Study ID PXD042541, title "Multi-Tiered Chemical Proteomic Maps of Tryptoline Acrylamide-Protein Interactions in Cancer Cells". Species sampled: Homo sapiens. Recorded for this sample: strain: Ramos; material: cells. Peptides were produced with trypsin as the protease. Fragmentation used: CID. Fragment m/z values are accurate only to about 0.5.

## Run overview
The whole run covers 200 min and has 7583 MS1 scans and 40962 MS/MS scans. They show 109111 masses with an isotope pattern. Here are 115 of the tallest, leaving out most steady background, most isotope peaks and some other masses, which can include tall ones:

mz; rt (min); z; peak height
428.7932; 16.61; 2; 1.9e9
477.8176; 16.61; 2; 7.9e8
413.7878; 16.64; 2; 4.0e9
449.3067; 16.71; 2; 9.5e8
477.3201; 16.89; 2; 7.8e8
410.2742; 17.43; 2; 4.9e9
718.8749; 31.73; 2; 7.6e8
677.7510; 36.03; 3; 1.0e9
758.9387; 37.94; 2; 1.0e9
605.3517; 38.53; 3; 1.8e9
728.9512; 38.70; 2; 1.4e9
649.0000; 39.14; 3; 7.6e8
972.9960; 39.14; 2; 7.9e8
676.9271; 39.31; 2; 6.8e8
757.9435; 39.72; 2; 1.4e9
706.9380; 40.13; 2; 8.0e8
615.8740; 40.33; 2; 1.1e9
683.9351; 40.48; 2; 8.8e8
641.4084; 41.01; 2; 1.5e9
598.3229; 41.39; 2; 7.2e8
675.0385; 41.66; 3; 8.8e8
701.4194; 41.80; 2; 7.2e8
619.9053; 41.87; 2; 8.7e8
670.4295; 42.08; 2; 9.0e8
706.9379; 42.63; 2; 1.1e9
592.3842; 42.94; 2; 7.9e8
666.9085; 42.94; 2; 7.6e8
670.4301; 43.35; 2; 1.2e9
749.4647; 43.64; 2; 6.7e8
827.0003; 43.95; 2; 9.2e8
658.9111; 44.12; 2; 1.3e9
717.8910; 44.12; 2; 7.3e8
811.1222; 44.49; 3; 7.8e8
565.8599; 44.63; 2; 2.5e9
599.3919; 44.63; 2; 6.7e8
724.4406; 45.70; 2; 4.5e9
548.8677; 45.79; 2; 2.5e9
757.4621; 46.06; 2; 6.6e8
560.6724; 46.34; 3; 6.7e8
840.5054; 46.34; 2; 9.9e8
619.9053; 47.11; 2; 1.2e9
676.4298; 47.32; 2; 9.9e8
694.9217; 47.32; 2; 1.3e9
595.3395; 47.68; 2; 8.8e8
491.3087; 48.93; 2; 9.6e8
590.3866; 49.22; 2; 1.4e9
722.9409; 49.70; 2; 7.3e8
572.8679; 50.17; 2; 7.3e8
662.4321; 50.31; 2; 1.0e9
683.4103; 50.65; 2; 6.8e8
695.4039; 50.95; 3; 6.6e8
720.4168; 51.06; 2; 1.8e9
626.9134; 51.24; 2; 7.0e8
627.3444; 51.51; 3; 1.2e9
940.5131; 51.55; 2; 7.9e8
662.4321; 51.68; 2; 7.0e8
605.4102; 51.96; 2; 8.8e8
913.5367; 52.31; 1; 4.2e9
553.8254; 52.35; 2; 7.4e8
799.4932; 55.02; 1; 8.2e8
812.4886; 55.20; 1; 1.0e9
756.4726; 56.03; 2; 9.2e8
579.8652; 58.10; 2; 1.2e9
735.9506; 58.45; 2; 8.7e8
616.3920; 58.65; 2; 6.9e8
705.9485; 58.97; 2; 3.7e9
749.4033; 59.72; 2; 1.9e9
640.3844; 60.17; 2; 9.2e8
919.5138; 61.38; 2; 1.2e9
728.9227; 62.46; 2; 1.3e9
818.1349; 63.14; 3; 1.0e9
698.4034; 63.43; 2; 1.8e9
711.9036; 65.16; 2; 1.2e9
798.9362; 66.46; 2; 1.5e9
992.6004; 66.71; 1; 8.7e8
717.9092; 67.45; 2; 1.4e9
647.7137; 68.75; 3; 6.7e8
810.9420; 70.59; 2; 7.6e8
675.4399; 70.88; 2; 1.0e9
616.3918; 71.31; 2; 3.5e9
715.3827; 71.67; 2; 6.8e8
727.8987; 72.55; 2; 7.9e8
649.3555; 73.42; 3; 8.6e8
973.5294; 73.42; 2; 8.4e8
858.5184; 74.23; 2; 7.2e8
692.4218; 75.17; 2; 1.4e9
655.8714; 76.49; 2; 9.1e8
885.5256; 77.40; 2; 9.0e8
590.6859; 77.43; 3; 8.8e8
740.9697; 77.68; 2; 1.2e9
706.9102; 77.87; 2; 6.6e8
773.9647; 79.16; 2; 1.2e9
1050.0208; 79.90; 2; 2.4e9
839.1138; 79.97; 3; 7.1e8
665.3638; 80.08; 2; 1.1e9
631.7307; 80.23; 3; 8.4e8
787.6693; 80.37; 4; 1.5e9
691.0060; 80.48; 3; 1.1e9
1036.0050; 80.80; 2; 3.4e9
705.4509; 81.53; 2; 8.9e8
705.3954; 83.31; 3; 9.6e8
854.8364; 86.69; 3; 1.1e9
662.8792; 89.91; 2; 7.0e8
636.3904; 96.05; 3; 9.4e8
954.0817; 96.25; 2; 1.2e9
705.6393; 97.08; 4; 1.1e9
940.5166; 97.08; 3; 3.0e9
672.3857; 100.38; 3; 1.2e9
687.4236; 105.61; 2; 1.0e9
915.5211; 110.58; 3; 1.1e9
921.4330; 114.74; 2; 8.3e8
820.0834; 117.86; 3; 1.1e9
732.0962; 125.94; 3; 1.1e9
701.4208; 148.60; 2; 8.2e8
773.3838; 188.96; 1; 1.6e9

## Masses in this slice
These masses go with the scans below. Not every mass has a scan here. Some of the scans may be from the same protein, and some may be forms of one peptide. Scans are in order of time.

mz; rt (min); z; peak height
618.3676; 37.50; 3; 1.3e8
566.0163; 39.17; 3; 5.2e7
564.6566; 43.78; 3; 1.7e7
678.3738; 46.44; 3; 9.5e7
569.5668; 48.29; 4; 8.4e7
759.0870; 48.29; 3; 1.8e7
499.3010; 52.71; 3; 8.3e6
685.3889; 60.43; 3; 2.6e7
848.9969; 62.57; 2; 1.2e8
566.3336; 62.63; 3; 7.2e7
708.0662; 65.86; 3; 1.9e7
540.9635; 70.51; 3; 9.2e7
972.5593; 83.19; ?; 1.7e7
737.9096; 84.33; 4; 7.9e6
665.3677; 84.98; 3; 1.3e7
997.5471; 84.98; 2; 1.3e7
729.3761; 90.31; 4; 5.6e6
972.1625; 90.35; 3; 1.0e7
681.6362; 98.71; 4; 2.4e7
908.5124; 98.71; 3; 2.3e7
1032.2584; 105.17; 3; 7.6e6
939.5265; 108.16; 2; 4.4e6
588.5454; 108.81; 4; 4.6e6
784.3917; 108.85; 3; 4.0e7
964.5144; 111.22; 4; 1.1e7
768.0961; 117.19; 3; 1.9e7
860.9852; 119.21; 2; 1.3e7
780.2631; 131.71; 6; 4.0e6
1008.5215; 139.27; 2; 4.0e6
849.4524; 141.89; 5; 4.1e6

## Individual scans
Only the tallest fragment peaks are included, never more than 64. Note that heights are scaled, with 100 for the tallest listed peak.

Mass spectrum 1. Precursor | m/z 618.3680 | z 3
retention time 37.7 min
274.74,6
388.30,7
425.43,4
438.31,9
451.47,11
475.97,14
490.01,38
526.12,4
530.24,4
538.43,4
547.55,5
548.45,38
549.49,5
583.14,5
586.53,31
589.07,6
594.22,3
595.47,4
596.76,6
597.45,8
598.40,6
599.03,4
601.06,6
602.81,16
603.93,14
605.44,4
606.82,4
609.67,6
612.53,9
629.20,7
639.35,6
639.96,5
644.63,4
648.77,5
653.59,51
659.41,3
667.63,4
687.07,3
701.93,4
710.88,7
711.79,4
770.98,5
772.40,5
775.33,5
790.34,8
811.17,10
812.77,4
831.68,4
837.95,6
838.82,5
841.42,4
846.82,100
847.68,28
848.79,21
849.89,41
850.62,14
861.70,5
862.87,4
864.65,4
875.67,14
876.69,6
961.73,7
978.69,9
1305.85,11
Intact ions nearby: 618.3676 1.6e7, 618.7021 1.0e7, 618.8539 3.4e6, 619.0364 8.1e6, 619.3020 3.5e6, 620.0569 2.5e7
Best hit: (tmtpro)-RIFQEPTEPK(tmtpro) - secure
Source protein: Ribonucleoside-diphosphate reductase subunit M2 (RRM2, P31350)
Ion assignments: {"b4^2+": 425.43, "y5^2+": 438.31, "y1": 451.47, "b5^2+": 490.01, "b6^2+": 538.43, "y2": 548.45, "y2 13C": 549.49, "b7^2+": 589.07, "precursor-18^3+": 612.53, "b8^2+": 653.59, "b9^2+": 701.93, "b4-18": 831.68, "y5": 875.67, "y5 13C": 876.69, "b5": 978.69, "b8": 1305.85}

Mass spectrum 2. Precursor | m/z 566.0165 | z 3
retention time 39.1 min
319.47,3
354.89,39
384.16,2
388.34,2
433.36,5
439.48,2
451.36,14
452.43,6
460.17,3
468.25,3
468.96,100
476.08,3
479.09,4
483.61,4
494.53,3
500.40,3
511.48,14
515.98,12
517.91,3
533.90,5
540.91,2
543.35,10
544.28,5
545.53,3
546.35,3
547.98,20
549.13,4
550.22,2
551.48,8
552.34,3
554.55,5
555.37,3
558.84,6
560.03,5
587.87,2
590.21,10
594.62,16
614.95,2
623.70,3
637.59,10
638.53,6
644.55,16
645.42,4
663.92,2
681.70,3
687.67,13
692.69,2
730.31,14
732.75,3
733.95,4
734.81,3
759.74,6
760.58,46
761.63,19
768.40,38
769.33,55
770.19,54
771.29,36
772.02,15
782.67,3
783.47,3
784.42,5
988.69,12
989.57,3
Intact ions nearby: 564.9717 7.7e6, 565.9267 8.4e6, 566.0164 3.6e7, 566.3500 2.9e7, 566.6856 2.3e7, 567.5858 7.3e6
Best hit: (tmtpro)-QIVDLDTK(tmtpro)R - probable
Source protein: p53 and DNA damage-regulated protein 1 (PDRG1, Q9NUG6)
Ion assignments: {"y3^2+": 354.89, "b1": 433.36, "y5^2+": 468.96, "b4": 760.58, "b6": 988.69, "b6 13C": 989.57}

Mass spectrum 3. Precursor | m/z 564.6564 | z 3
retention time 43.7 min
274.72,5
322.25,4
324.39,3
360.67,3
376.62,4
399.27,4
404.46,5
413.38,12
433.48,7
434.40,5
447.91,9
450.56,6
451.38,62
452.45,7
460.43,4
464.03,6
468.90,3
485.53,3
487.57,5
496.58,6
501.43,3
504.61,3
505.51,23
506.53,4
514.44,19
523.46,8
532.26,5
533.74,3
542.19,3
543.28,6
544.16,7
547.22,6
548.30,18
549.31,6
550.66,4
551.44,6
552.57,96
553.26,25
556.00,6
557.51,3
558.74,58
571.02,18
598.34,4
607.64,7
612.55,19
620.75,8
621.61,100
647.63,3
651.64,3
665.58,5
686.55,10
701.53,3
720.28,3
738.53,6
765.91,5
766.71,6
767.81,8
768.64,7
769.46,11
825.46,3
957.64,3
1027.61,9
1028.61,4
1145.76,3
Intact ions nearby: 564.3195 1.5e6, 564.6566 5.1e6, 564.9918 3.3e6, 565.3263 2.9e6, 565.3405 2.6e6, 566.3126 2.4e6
Best hit: (tmtpro)-AFSQSSDLTK(tmtpro) - secure
Source protein: Zinc finger protein with KRAB and SCAN domains 1 (ZKSCAN1, P17029)
Ion assignments: {"b5^2+": 413.38, "b6-18^2+": 447.91, "y1": 451.38, "y1 13C": 452.45, "b7-18^2+ or b2-18": 505.51, "b7^2+": 514.44, "b2": 523.46, "y2": 552.57, "precursor-18^3+": 558.74, "b8^2+": 571.02, "b9-18^2+": 612.55, "b9^2+": 621.61, "y3-18": 647.63, "y3": 665.58, "b4": 738.53, "b5": 825.46, "b7": 1027.61, "b7 13C": 1028.61}

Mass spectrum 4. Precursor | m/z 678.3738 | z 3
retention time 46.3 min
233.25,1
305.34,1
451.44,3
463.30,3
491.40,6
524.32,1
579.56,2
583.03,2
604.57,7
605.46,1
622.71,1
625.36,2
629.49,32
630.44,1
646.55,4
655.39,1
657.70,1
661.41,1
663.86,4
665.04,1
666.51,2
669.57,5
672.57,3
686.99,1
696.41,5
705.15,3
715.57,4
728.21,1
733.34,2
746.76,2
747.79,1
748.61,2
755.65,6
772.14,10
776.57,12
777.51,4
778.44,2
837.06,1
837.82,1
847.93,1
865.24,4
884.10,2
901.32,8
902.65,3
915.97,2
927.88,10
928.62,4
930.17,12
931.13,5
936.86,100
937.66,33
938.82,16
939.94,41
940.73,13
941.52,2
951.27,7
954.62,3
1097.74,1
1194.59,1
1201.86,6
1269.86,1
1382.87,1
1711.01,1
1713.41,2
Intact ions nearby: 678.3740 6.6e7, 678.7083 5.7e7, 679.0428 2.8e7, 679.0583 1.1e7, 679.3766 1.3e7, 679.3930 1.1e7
Best hit: (tmtpro)-WIGDK(tmtpro)EATYGER - secure
Source protein: Ribonucleoside-diphosphate reductase subunit M2 (RRM2, P31350)
Ion assignments: {"a1": 463.30, "b1": 491.40, "b2": 604.57, "b2 13C": 605.46, "y8^2+": 629.49, "b6^2+": 669.57, "precursor-18^3+": 672.57, "y6": 696.41, "b7^2+": 705.15, "y10^2+": 715.57, "b8^2+": 755.65, "y11^2+": 772.14, "b4": 776.57, "b4 13C": 777.51, "b11^2+": 930.17}

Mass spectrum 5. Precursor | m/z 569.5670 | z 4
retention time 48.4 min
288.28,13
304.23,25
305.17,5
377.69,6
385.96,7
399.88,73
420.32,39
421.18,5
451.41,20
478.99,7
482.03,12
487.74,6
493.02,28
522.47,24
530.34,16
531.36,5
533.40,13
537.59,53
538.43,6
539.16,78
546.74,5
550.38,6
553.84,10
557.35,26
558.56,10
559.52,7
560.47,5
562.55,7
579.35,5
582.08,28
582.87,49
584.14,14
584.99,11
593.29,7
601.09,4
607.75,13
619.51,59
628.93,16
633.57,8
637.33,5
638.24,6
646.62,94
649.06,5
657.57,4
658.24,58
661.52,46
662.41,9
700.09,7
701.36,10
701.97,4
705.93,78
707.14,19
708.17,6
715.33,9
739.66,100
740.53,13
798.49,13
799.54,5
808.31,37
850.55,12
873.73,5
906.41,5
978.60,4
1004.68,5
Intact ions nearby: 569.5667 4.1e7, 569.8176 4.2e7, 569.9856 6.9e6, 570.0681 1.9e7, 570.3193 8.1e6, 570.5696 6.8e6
Best hit: (tmtpro)-DIQHWESLK(tmtpro)PEER - secure
Source protein: Ribonucleoside-diphosphate reductase subunit M2 (RRM2, P31350)
Ion assignments: {"y2": 304.23, "b4^2+": 399.88, "b1": 420.32, "b1 13C": 421.18, "y5^2+": 482.03, "b5^2+": 493.02, "y4": 530.34, "y4 13C": 531.36, "b2": 533.40, "y10^3+": 539.16, "b6^2+": 557.35, "y7^2+": 582.08, "b9^3+": 582.87, "b7^2+": 601.09, "y12^3+": 619.51, "y8^2+": 646.62, "b8^2+": 657.57, "b11^3+": 658.24, "b3": 661.52, "b3 13C": 662.41, "b12^3+": 701.36, "y9^2+": 739.66, "b4": 798.49, "b4 13C": 799.54, "y10^2+": 808.31, "b9^2+": 873.73}

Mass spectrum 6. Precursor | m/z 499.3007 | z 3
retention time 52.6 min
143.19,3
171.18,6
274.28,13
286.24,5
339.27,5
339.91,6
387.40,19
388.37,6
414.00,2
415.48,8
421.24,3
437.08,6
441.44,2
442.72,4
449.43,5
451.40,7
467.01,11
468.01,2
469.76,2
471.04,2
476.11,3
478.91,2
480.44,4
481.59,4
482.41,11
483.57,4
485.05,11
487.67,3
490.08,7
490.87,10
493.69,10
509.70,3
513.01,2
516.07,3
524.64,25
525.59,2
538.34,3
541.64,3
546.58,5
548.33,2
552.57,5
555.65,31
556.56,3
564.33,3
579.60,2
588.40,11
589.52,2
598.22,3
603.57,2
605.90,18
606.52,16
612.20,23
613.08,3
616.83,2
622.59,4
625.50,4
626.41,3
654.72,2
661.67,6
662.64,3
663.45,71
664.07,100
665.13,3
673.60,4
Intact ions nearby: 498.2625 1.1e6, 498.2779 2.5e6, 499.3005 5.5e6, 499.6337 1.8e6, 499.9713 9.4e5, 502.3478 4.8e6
Best hit: GIDYDK(tmtpro)LIVR - secure
Source protein: Tryptophan--tRNA ligase, cytoplasmic (WARS1, P23381)
Ion assignments: {"a2": 143.19, "b2": 171.18, "y2": 274.28, "b3": 286.24, "y3": 387.40, "y3 13C": 388.37, "b4": 449.43, "y5^2+": 467.01, "y4-18": 482.41, "y4-18 13C": 483.57, "precursor-18^3+": 493.69, "y6^2+": 524.64, "b7^2+": 555.65, "b5": 564.33, "y7^2+": 605.90, "b8^2+": 612.20, "y8^2+": 663.45}

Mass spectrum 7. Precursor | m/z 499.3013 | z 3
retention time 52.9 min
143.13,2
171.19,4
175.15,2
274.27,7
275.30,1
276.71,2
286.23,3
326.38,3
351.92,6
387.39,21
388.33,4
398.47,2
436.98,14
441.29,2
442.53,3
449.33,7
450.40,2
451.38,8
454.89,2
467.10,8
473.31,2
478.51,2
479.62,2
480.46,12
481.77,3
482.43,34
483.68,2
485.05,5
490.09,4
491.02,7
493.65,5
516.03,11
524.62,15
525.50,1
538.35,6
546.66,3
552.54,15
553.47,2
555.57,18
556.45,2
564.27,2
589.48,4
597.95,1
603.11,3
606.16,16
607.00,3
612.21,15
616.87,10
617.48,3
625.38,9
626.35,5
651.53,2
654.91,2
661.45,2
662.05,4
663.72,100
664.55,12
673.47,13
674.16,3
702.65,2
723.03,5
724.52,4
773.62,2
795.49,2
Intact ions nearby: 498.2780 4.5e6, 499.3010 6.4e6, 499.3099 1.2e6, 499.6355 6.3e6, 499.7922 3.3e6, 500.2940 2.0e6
The same precursor as scan 6 and at about the same time. The peaks in common include that scan's b7^2+, b8^2+, y2, y3, y5^2+, y6^2+, y7^2+ and y8^2+.
Best hit: GIDYDK(tmtpro)LIVR - secure
Source protein: Tryptophan--tRNA ligase, cytoplasmic (WARS1, P23381)
Ion assignments: {"b2": 171.19, "y2": 274.27, "b3": 286.23, "y3": 387.39, "y3 13C": 388.33, "b4": 449.33, "b4 13C": 450.40, "y5^2+": 467.10, "y9^3+": 480.46, "y4-18": 482.43, "y6^2+": 524.62, "b7^2+": 555.57, "b5": 564.27, "y7^2+": 606.16, "b8^2+": 612.21, "b9^2+": 661.45, "y8^2+": 663.72}

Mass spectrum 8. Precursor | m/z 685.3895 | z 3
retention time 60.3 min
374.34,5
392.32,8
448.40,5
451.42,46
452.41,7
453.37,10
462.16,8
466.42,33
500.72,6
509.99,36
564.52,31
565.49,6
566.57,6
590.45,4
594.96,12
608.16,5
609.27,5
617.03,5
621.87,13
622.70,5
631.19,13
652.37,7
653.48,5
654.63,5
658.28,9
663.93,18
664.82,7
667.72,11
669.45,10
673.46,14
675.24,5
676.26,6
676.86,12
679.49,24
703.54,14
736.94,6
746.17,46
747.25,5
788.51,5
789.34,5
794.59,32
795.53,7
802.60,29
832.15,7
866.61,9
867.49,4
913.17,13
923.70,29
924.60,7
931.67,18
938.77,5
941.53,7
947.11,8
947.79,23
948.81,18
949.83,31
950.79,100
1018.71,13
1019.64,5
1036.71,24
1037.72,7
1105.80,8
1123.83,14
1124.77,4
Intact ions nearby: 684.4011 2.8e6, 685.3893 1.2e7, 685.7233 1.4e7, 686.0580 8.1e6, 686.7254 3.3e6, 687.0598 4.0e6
Best hit: (tmtpro)-SPTLYGISHDDLK(tmtpro) - secure
Source protein: U5 small nuclear ribonucleoprotein 200 kDa helicase (SNRNP200, O75643)
Ion assignments: {"b1": 392.32, "y1": 451.42, "y1 13C": 452.41, "b6-18^2+": 453.37, "y5^2+": 466.42, "y6^2+": 509.99, "y2": 564.52, "y2 13C": 565.49, "b3": 590.45, "y8^2+": 594.96, "b9^2+": 631.19, "y3 or b10-18^2+": 679.49, "b4": 703.54, "b11-18^2+": 736.94, "b11^2+": 746.17, "y4": 794.59, "y4 13C": 795.53, "b12^2+": 802.60, "y12^2+": 832.15, "b5": 866.61, "b5 13C": 867.49, "b6": 923.70, "b6 13C": 924.60, "y5": 931.67, "y6": 1018.71, "y6 13C": 1019.64, "b7": 1036.71, "b7 13C": 1037.72, "b8": 1123.83, "b8 13C": 1124.77}

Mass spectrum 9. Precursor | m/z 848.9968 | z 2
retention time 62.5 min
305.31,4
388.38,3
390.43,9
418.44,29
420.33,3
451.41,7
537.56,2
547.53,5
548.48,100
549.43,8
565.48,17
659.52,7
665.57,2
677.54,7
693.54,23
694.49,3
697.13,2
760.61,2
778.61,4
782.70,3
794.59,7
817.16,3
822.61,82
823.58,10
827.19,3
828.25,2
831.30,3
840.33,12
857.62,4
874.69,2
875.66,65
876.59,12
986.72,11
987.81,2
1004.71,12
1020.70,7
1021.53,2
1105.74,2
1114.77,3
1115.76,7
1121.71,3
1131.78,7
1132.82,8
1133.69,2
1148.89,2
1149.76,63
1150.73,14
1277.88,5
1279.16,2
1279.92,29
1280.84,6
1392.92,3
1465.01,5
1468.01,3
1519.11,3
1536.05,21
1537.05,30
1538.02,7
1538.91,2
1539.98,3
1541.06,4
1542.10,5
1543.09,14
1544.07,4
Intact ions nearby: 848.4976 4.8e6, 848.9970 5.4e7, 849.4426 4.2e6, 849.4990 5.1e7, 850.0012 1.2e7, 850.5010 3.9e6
Compared with scan 1, the neutral mass is about 156.10 Da lighter. Recurring here: scan 1's y1, y2 and y5. Moved by the same mass: scan 1's b5 to 822.61 (b4 here), b8 to 1149.76 (b7 here).
Best hit: (tmtpro)-IFQEPTEPK(tmtpro) - secure
Source protein: Ribonucleoside-diphosphate reductase subunit M2 (RRM2, P31350)
Ion assignments: {"a1": 390.43, "b1": 418.44, "y1": 451.41, "a2": 537.56, "b2-18": 547.53, "y2": 548.48, "y2 13C": 549.43, "b2": 565.48, "y3-18": 659.52, "a3": 665.57, "y3": 677.54, "b3": 693.54, "b3 13C": 694.49, "y4-18": 760.61, "y4": 778.61, "a4": 794.59, "b4": 822.61, "b4 13C": 823.58, "precursor-18^2+": 840.33, "y5-18": 857.62, "y5": 875.66, "y5 13C": 876.59, "y6-18": 986.72, "y6-18 13C": 987.81, "y6": 1004.71, "b6": 1020.70, "b6 13C": 1021.53, "y7-18": 1114.77, "y7-17": 1115.76, "a7": 1121.71, "b7-18": 1131.78, "y7": 1132.82, "y7 13C": 1133.69, "b7": 1149.76, "b7 13C": 1150.73, "y8": 1279.92, "y8 13C": 1280.84}

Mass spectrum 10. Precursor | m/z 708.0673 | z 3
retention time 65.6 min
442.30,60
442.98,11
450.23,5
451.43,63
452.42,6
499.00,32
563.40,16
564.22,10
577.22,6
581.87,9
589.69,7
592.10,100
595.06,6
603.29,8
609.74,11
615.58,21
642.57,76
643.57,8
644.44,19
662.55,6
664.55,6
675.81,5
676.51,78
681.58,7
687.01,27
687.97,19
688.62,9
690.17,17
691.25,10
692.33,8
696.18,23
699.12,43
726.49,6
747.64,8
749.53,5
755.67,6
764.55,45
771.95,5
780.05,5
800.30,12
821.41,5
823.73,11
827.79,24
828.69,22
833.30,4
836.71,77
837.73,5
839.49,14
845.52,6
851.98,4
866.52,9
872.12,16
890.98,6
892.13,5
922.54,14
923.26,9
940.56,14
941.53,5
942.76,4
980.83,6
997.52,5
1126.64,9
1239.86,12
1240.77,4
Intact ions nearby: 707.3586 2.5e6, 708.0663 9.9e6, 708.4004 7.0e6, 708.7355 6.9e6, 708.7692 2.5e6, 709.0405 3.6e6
Best hit: DYTSGAMLTGELK(tmtpro)K(tmtpro) - secure
Source protein: Tryptophan--tRNA ligase, cytoplasmic (WARS1, P23381)
Ion assignments: {"y2^2+": 442.30, "y1": 451.43, "y1 13C": 452.42, "y3^2+ or b10^2+": 499.00, "y11^3+": 581.87, "y5^2+": 592.10, "y12^3+": 615.58, "y6^2+": 642.57, "y7-18^2+": 690.17, "y7^2+": 699.12, "b7": 726.49, "y8^2+": 764.55, "y9^2+": 800.30, "b13-18^2+": 827.79, "b13^2+": 836.71, "b8": 839.49, "y11^2+": 872.12, "y12^2+ or b9-18": 922.54, "b9": 940.56, "b9 13C": 941.53, "b10": 997.52, "b11": 1126.64, "b12": 1239.86, "b12 13C": 1240.77}

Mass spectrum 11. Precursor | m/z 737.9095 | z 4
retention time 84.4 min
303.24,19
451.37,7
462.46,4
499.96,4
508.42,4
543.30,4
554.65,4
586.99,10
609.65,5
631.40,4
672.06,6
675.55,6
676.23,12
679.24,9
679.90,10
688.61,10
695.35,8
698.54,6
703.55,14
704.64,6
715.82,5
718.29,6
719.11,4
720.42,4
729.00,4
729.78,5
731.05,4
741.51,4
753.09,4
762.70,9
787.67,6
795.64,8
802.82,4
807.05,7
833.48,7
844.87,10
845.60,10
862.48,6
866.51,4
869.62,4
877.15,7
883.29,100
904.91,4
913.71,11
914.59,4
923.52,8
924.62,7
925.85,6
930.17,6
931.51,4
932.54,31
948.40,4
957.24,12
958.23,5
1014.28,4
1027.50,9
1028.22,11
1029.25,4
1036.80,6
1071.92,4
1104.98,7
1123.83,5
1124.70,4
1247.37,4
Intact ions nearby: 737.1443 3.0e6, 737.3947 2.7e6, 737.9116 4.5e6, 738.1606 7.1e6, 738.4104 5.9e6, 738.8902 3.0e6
Against scan 8, this peptide measures about 894.46 Da heavier. The peaks in common include scan 8's b4, b5, b6 and b7. Shifted by that mass, divided by the ion's charge: that scan's y6^2+ to 957.24 (y14^2+ here).
Best hit: (tmtpro)-SPTLYGISHDDLK(tmtpro)GDPLLDQR - secure
Source protein: U5 small nuclear ribonucleoprotein 200 kDa helicase (SNRNP200, O75643)
Ion assignments: {"y2": 303.24, "y15^3+": 676.23, "b10^2+": 688.61, "b4": 703.55, "b4 13C": 704.64, "y6": 741.51, "y11^2+": 787.67, "b18^3+ or y12^2+": 844.87, "b5": 866.51, "b19^3+": 883.29, "y13^2+ or y8": 913.71, "b6": 923.52, "y14^2+": 957.24, "b7": 1036.80}

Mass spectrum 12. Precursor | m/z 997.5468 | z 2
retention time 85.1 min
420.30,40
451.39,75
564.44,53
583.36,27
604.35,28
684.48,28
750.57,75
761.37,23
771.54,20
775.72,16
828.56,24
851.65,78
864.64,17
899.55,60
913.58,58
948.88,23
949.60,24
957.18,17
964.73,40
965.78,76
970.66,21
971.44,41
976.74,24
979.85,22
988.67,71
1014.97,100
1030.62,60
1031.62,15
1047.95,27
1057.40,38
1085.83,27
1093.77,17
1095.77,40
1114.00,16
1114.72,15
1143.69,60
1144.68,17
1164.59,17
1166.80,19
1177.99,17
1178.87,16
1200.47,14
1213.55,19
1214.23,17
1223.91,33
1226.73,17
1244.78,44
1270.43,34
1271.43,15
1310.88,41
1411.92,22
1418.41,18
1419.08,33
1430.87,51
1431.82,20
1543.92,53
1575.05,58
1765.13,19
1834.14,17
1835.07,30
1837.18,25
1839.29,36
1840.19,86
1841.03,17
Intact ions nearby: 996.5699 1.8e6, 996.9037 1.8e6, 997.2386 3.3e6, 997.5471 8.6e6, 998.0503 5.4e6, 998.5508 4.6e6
Best hit: (tmtpro)-DYTSGAMLTGELK(tmtpro) - secure
Source protein: Tryptophan--tRNA ligase, cytoplasmic (WARS1, P23381)
Ion assignments: {"b1": 420.30, "y1": 451.39, "y2": 564.44, "b2": 583.36, "b3": 684.48, "y4": 750.57, "b4": 771.54, "b5": 828.56, "y5": 851.65, "b6": 899.55, "y6": 964.73, "precursor-18^2+": 988.67, "b7": 1030.62, "b7 13C": 1031.62, "y7": 1095.77, "b8": 1143.69, "b8 13C": 1144.68, "y8": 1166.80, "y9": 1223.91, "b9-18": 1226.73, "b9": 1244.78, "y10": 1310.88, "y11": 1411.92, "b11": 1430.87, "b11 13C": 1431.82, "b12": 1543.92, "y12": 1575.05}

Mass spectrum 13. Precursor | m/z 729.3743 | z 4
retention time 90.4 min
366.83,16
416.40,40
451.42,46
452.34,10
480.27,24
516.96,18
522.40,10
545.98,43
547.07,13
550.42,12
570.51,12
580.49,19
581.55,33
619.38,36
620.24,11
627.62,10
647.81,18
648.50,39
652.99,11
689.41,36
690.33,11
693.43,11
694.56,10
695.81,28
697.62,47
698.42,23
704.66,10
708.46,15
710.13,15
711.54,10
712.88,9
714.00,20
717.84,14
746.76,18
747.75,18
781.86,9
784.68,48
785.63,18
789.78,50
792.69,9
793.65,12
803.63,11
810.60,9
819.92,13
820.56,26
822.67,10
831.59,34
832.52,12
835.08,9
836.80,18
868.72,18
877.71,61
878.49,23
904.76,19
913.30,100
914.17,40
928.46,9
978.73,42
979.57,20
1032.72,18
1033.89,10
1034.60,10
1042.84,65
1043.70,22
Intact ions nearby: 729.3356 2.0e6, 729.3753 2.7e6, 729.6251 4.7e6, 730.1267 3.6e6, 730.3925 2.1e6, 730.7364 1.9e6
Best hit: (tmtpro)-ENALVQMADANQAQLAMNHLSGQR - probable
Source protein: Polypyrimidine tract-binding protein 3 (PTBP3, O95758)
Ion assignments: {"b3": 619.38, "b3 13C": 620.24, "y6": 697.62, "y6 13C": 698.42, "y14^2+": 784.68, "y15^2+": 819.92, "b5": 831.59, "b5 13C": 832.52, "y16^2+": 877.71, "y17^2+": 913.30, "y18^2+": 978.73, "y19^2+": 1042.84}

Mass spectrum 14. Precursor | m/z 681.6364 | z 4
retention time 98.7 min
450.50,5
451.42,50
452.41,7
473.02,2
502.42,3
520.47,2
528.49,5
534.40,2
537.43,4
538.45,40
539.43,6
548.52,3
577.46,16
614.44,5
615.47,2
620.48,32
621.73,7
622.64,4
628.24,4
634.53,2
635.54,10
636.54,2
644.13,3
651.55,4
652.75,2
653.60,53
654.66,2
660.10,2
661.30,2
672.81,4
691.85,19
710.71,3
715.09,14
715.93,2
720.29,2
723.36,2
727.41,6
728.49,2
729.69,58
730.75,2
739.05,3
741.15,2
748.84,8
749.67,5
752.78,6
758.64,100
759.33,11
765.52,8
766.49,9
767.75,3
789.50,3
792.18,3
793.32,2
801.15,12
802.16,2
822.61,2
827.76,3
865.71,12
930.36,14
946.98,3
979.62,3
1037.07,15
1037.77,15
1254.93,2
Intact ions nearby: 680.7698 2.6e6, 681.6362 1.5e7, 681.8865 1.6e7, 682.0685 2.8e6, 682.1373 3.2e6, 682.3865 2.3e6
Best hit: (tmtpro)-K(tmtpro)AEASFWTAEEVDLSK(tmtpro) - secure
Source protein: Ribonucleoside-diphosphate reductase subunit M2 (RRM2, P31350)
Ion assignments: {"y1": 451.42, "y1 13C": 452.41, "y2": 538.45, "y2 13C": 539.43, "y3": 651.55, "b7^2+": 715.09, "b8^2+": 765.52, "y4": 766.49, "b9^2+": 801.15, "y5 or b10^2+": 865.71, "b11^2+": 930.36, "b12^2+": 979.62, "b13^2+": 1037.07}

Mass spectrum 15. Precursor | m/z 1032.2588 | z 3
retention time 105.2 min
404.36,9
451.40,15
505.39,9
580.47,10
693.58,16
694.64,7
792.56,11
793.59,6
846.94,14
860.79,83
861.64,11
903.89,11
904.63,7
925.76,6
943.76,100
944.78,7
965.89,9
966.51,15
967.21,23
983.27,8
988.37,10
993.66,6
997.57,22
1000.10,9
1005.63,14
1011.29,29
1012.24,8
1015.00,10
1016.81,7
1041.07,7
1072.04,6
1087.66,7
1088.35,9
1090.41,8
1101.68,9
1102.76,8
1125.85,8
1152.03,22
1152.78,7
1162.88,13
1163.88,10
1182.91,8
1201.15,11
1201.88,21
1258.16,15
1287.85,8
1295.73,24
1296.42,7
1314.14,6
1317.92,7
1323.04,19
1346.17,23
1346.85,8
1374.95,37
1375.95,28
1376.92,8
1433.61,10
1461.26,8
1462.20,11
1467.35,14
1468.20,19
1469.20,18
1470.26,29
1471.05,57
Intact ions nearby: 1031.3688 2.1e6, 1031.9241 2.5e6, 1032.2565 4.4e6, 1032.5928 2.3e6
Best hit: (tmtpro)-VTPENAGQWK(tmtpro)PDELQ(deam)VLEK(tmtpro) - uncertain; or (tmtpro)-VTPENAGQWK(tmtpro)PDELQVLEK(tmtpro) with an M+1 precursor - outside chance; or (tmtpro)-VTPEN(deam)AGQWK(tmtpro)PDELQVLEK(tmtpro) - outside chance; or (tmtpro)-VTPENAGQ(deam)WK(tmtpro)PDELQVLEK(tmtpro) - outside chance
Source protein: Mediator of RNA polymerase II transcription subunit 14 (MED14, O60244)
Ion assignments for the leading candidate: {"b1": 404.36, "y1": 451.40, "b2": 505.39, "y2": 580.47, "y3": 693.58, "y3 13C": 694.64, "y4": 792.56, "y4 13C": 793.59, "b10^2+": 860.79, "b12^2+": 966.51, "y11^2+": 997.57, "y6-18": 1016.81, "b14^2+": 1087.66, "y13^2+": 1090.41, "b8": 1101.68, "y14^2+": 1125.85, "y15^2+": 1182.91, "b16^2+": 1201.88, "b17^2+": 1258.16, "b9": 1287.85, "y17^2+": 1295.73, "b18^2+": 1323.04, "y18^2+": 1346.17}

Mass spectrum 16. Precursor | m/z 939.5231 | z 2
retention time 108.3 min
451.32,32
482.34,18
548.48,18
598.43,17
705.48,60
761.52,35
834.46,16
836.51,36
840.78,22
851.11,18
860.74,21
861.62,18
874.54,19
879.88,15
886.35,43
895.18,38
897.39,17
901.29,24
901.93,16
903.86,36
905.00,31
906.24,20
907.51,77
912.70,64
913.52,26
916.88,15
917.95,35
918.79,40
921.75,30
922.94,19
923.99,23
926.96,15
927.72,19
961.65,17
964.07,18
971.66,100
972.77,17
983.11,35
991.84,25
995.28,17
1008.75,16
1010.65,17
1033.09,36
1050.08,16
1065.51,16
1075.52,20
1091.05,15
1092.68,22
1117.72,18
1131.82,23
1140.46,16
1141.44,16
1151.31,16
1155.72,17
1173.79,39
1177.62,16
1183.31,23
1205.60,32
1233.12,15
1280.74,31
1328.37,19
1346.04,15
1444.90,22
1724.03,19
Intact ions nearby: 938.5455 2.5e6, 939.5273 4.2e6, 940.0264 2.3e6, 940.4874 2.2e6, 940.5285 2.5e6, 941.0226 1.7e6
Best hit: (tmtpro)-EVGDMAPIYFK(tmtpro) - secure
Source protein: CWF19-like protein 2 (CWF19L2, Q2TBE0)
Ion assignments: {"y1": 451.32, "y2": 598.43, "b4": 705.48, "y3": 761.52, "b5": 836.51, "y4": 874.54, "b6": 907.51, "y5": 971.66, "y5 13C": 972.77, "b8": 1117.72, "y7-18": 1155.72, "y7": 1173.79, "b9": 1280.74, "y10": 1444.90}

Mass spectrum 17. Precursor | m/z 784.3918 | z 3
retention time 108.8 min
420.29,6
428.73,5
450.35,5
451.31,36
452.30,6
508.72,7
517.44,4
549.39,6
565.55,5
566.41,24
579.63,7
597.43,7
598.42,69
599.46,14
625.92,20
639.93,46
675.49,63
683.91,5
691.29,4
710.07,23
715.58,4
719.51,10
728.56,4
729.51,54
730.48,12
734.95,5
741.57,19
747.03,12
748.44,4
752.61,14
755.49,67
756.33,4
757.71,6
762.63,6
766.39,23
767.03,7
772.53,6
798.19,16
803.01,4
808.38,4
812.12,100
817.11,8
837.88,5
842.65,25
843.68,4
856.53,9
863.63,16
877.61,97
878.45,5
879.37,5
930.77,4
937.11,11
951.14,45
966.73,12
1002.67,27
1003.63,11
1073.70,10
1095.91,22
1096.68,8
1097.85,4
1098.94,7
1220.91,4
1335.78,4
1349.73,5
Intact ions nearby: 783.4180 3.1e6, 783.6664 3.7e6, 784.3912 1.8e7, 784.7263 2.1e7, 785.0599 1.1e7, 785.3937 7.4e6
Best hit: (tmtpro)-DEGLHC(cam)DFAC(cam)LMFK(tmtpro) - secure
Source protein: Ribonucleoside-diphosphate reductase subunit M2 (RRM2, P31350)
Ion assignments: {"b1": 420.29, "y1": 451.31, "y1 13C": 452.30, "b2": 549.39, "b7^2+": 566.41, "y2": 598.42, "y2 13C": 599.46, "b8^2+": 639.93, "b9^2+": 675.49, "b4": 719.51, "y3": 729.51, "y3 13C": 730.48, "y9^2+": 748.44, "b10^2+": 755.49, "b11^2+": 812.12, "y10^2+": 817.11, "y4": 842.65, "y4 13C": 843.68, "b5": 856.53, "b12^2+": 877.61, "b13^2+": 951.14, "y13^2+": 966.73, "y5": 1002.67, "y5 13C": 1003.63, "y6": 1073.70, "y7": 1220.91, "y8": 1335.78, "b9": 1349.73}

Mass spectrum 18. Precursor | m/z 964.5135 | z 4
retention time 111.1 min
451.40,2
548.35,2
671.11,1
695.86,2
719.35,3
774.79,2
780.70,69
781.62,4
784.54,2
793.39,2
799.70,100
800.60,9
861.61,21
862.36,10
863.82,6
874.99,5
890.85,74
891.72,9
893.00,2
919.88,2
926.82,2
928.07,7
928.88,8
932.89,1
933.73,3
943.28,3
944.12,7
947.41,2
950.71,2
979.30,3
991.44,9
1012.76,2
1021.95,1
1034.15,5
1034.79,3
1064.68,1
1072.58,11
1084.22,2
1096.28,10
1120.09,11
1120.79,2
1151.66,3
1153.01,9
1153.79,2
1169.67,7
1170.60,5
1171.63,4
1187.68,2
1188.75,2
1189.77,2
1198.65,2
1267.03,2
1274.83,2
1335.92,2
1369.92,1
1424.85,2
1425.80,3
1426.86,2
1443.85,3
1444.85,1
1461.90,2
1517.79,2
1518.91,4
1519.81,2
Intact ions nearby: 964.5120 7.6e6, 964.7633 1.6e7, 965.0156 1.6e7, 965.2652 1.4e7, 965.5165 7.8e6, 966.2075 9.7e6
Best hit: unassigned

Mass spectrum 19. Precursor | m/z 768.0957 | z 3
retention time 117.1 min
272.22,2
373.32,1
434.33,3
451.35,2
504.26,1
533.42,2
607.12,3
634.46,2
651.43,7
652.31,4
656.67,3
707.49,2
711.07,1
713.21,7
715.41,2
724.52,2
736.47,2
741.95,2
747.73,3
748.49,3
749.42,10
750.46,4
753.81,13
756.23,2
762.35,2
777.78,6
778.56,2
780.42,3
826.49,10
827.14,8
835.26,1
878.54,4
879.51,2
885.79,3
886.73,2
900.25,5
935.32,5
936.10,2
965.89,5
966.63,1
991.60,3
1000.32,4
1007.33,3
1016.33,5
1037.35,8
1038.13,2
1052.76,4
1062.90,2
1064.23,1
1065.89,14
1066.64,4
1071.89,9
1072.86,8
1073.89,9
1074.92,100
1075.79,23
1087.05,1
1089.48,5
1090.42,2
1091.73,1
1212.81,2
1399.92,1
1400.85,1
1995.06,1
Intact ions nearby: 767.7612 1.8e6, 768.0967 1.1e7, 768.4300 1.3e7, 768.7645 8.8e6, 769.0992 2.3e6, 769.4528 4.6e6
Best hit: (tmtpro)-EVTDEIVK(tmtpro)EFMTPR - secure
Source protein: Tryptophan--tRNA ligase, cytoplasmic (WARS1, P23381)
Ion assignments: {"y3": 373.32, "b1": 434.33, "b2": 533.42, "y7^2+": 607.12, "b3": 634.46, "y5": 651.43, "y5 13C": 652.31, "y8^2+": 656.67, "y9^2+": 713.21, "b4": 749.42, "b4 13C": 750.46, "y10^2+": 777.78, "y6": 780.42, "b9^2+ or y11-17^2+": 826.49, "b5": 878.54, "b5 13C": 879.51, "y12^2+": 885.79, "b10^2+": 900.25, "y13^2+": 935.32, "b11^2+": 965.89, "b6": 991.60, "b12-18^2+": 1007.33, "b12^2+": 1016.33, "y7": 1212.81}

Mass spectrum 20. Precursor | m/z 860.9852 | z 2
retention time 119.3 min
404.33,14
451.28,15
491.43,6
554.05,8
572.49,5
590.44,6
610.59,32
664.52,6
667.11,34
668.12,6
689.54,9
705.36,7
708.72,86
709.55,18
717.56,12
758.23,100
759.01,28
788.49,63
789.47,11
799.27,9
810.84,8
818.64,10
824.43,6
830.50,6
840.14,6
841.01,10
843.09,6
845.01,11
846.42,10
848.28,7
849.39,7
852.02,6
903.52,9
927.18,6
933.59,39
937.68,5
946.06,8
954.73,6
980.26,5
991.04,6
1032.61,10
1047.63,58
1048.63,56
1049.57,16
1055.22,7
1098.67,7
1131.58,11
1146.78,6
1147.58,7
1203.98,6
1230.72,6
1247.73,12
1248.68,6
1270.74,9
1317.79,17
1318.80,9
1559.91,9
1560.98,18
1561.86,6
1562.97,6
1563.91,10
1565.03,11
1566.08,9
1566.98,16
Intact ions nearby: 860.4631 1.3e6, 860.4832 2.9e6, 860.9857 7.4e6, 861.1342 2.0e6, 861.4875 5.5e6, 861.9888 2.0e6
Best hit: (tmtpro)-VSVVEDGGLSWLR - secure
Source protein: CWF19-like protein 2 (CWF19L2, Q2TBE0)
Ion assignments: {"b1": 404.33, "b2": 491.43, "b3-18": 572.49, "b3": 590.44, "b4": 689.54, "y7": 788.49, "y7 13C": 789.47, "b5": 818.64, "precursor-18^2+": 852.02, "y8": 903.52, "b6": 933.59, "y9": 1032.61, "b8": 1047.63, "y10": 1131.58, "y11": 1230.72, "b10": 1247.73, "b10 13C": 1248.68, "y12": 1317.79, "y12 13C": 1318.80}

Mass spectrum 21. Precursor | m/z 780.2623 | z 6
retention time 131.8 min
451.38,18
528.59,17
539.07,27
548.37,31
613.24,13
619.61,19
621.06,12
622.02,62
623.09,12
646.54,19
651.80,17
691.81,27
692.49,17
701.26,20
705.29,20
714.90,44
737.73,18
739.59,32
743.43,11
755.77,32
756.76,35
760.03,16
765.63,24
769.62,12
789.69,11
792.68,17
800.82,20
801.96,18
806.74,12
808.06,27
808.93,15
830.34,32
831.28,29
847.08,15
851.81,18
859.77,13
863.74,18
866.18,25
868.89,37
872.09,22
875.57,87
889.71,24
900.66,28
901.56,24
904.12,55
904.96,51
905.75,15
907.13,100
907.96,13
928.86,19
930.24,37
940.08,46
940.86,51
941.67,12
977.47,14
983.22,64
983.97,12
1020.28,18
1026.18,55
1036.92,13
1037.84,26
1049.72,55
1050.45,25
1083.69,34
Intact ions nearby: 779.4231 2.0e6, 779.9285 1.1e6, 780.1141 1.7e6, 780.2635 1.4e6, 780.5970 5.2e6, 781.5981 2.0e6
Best hit: (tmtpro)-K(tmtpro)AEASFWTAEEVDLSK(tmtpro)DIQHWESLK(tmtpro)PEER with an M+1 precursor - probable
Source protein: Ribonucleoside-diphosphate reductase subunit M2 (RRM2, P31350)
Ion assignments: {"b5^2+": 548.37, "b6^2+": 622.02, "y8^2+": 646.54, "b7^2+": 714.90, "y9^2+": 739.59, "b8^2+": 765.63, "y16^3+": 868.89, "y17^3+": 907.13, "b11^2+": 930.24, "y18^3+": 940.08, "y19^3+": 983.22, "y20^3+": 1026.18, "y21^3+": 1049.72}

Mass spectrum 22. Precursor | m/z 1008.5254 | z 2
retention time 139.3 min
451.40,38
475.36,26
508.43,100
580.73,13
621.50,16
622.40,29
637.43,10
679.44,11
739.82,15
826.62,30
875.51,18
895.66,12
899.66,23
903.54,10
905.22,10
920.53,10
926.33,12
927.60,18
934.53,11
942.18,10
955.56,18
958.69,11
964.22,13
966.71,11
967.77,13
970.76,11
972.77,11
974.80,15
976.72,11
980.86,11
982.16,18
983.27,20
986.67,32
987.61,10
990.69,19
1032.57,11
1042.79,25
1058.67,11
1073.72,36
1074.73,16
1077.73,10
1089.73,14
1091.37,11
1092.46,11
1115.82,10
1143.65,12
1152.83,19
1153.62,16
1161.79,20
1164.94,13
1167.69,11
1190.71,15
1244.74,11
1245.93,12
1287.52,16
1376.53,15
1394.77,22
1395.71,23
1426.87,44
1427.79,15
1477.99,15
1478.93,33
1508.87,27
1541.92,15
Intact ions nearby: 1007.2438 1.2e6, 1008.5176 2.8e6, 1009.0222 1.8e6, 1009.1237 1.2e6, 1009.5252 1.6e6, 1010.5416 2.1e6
Best hit: (tmtpro)-GIFGFTDSDC(triox)IGK(tmtpro) - probable
Source protein: Tryptophan--tRNA ligase, cytoplasmic (WARS1, P23381)
Ion assignments: {"y1": 451.40, "b2": 475.36, "y2": 508.43, "y3": 621.50, "b3": 622.40, "b4": 679.44, "b5": 826.62, "b6": 927.60, "y7": 1089.73, "y8": 1190.71, "b9": 1244.74, "y10": 1394.77, "b10": 1395.71, "b11": 1508.87, "y11": 1541.92}

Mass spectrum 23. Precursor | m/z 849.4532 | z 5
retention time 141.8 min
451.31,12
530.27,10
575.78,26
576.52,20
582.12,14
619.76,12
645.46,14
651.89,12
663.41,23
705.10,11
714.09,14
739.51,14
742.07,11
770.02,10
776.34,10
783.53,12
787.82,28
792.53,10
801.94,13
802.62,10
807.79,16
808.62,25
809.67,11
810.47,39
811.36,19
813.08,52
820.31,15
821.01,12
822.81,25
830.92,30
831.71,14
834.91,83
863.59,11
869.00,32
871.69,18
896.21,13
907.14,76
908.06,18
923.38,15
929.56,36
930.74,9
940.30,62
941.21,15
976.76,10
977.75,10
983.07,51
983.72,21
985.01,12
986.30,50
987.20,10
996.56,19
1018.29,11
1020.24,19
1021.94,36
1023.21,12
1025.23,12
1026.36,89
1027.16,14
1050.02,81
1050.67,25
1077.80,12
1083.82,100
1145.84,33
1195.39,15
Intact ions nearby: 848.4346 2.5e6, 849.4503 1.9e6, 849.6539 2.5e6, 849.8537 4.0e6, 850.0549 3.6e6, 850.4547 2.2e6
Best hit: (tmtpro)-AEASFWTAEEVDLSK(tmtpro)DIQHWESLK(tmtpro)PEER - secure
Source protein: Ribonucleoside-diphosphate reductase subunit M2 (RRM2, P31350)
Ion assignments: {"y4": 530.27, "y7^2+": 582.12, "b4-18": 645.46, "b4": 663.41, "b5-18": 792.53, "b5": 810.47, "b5 13C": 811.36, "y15^3+": 830.92, "y17^3+": 907.14, "y18^3+": 940.30, "y19^3+": 983.07, "y13^2+": 986.30, "b6": 996.56, "y20^3+": 1026.36, "y21^3+": 1050.02}

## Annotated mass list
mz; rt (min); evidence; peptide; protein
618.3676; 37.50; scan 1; (tmtpro)-RIFQEPTEPK(tmtpro); RRM2
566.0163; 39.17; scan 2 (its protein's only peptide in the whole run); (tmtpro)-QIVDLDTK(tmtpro)R; PDRG1 (rests on one peptide)
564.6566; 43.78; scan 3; (tmtpro)-AFSQSSDLTK(tmtpro); ZKSCAN1
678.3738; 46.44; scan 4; (tmtpro)-WIGDK(tmtpro)EATYGER; RRM2
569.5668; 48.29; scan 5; (tmtpro)-DIQHWESLK(tmtpro)PEER; RRM2
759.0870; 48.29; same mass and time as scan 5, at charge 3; (tmtpro)-DIQHWESLK(tmtpro)PEER; RRM2
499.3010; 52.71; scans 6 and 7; GIDYDK(tmtpro)LIVR; WARS1
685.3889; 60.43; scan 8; (tmtpro)-SPTLYGISHDDLK(tmtpro); SNRNP200
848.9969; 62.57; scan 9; (tmtpro)-IFQEPTEPK(tmtpro); RRM2
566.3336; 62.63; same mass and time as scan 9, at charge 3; (tmtpro)-IFQEPTEPK(tmtpro); RRM2
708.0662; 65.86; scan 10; DYTSGAMLTGELK(tmtpro)K(tmtpro); WARS1
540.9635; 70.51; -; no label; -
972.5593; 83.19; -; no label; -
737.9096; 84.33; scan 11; (tmtpro)-SPTLYGISHDDLK(tmtpro)GDPLLDQR; SNRNP200
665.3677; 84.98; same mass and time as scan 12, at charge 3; (tmtpro)-DYTSGAMLTGELK(tmtpro); WARS1
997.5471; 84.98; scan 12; (tmtpro)-DYTSGAMLTGELK(tmtpro); WARS1
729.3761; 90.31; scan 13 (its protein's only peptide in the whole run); (tmtpro)-ENALVQMADANQAQLAMNHLSGQR; PTBP3 (rests on one peptide)
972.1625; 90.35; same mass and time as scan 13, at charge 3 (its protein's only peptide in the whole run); (tmtpro)-ENALVQMADANQAQLAMNHLSGQR; PTBP3 (rests on one peptide)
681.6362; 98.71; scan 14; (tmtpro)-K(tmtpro)AEASFWTAEEVDLSK(tmtpro); RRM2
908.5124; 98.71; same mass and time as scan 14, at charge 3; (tmtpro)-K(tmtpro)AEASFWTAEEVDLSK(tmtpro); RRM2
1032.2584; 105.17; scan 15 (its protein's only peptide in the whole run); (tmtpro)-VTPENAGQWK(tmtpro)PDELQ(deam)VLEK(tmtpro) (uncertain); MED14 (rests on one peptide)
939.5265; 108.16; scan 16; (tmtpro)-EVGDMAPIYFK(tmtpro); CWF19L2
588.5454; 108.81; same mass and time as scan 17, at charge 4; (tmtpro)-DEGLHC(cam)DFAC(cam)LMFK(tmtpro); RRM2
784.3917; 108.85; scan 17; (tmtpro)-DEGLHC(cam)DFAC(cam)LMFK(tmtpro); RRM2
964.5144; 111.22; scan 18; no label; -
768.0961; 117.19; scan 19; (tmtpro)-EVTDEIVK(tmtpro)EFMTPR; WARS1
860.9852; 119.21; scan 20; (tmtpro)-VSVVEDGGLSWLR; CWF19L2
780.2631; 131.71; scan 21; (tmtpro)-K(tmtpro)AEASFWTAEEVDLSK(tmtpro)DIQHWESLK(tmtpro)PEER with an M+1 precursor; RRM2
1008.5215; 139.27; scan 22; (tmtpro)-GIFGFTDSDC(triox)IGK(tmtpro); WARS1
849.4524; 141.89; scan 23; (tmtpro)-AEASFWTAEEVDLSK(tmtpro)DIQHWESLK(tmtpro)PEER; RRM2

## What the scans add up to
- Scans 1, 4, 5, 9, 14, 17, 21 and 23: 8 peptides of Ribonucleoside-diphosphate reductase subunit M2 (RRM2, P31350). These scans cover residues 50-59, 96-124, 213-224 and 265-278 of its 389 residues.
- Scans 6, 7, 10, 12, 19 and 22: 5 peptides of Tryptophan--tRNA ligase, cytoplasmic (WARS1, P23381). These scans cover residues 97-106, 265-277, 419-432 and 451-464 of its 471 residues.
- Scans 8 and 11: 2 peptides of U5 small nuclear ribonucleoprotein 200 kDa helicase (SNRNP200, O75643). These scans cover residues 932-952 of its 2136 residues.
- Scans 16 and 20: 2 peptides of CWF19-like protein 2 (CWF19L2, Q2TBE0). These scans cover residues 222-234 and 776-786 of its 894 residues.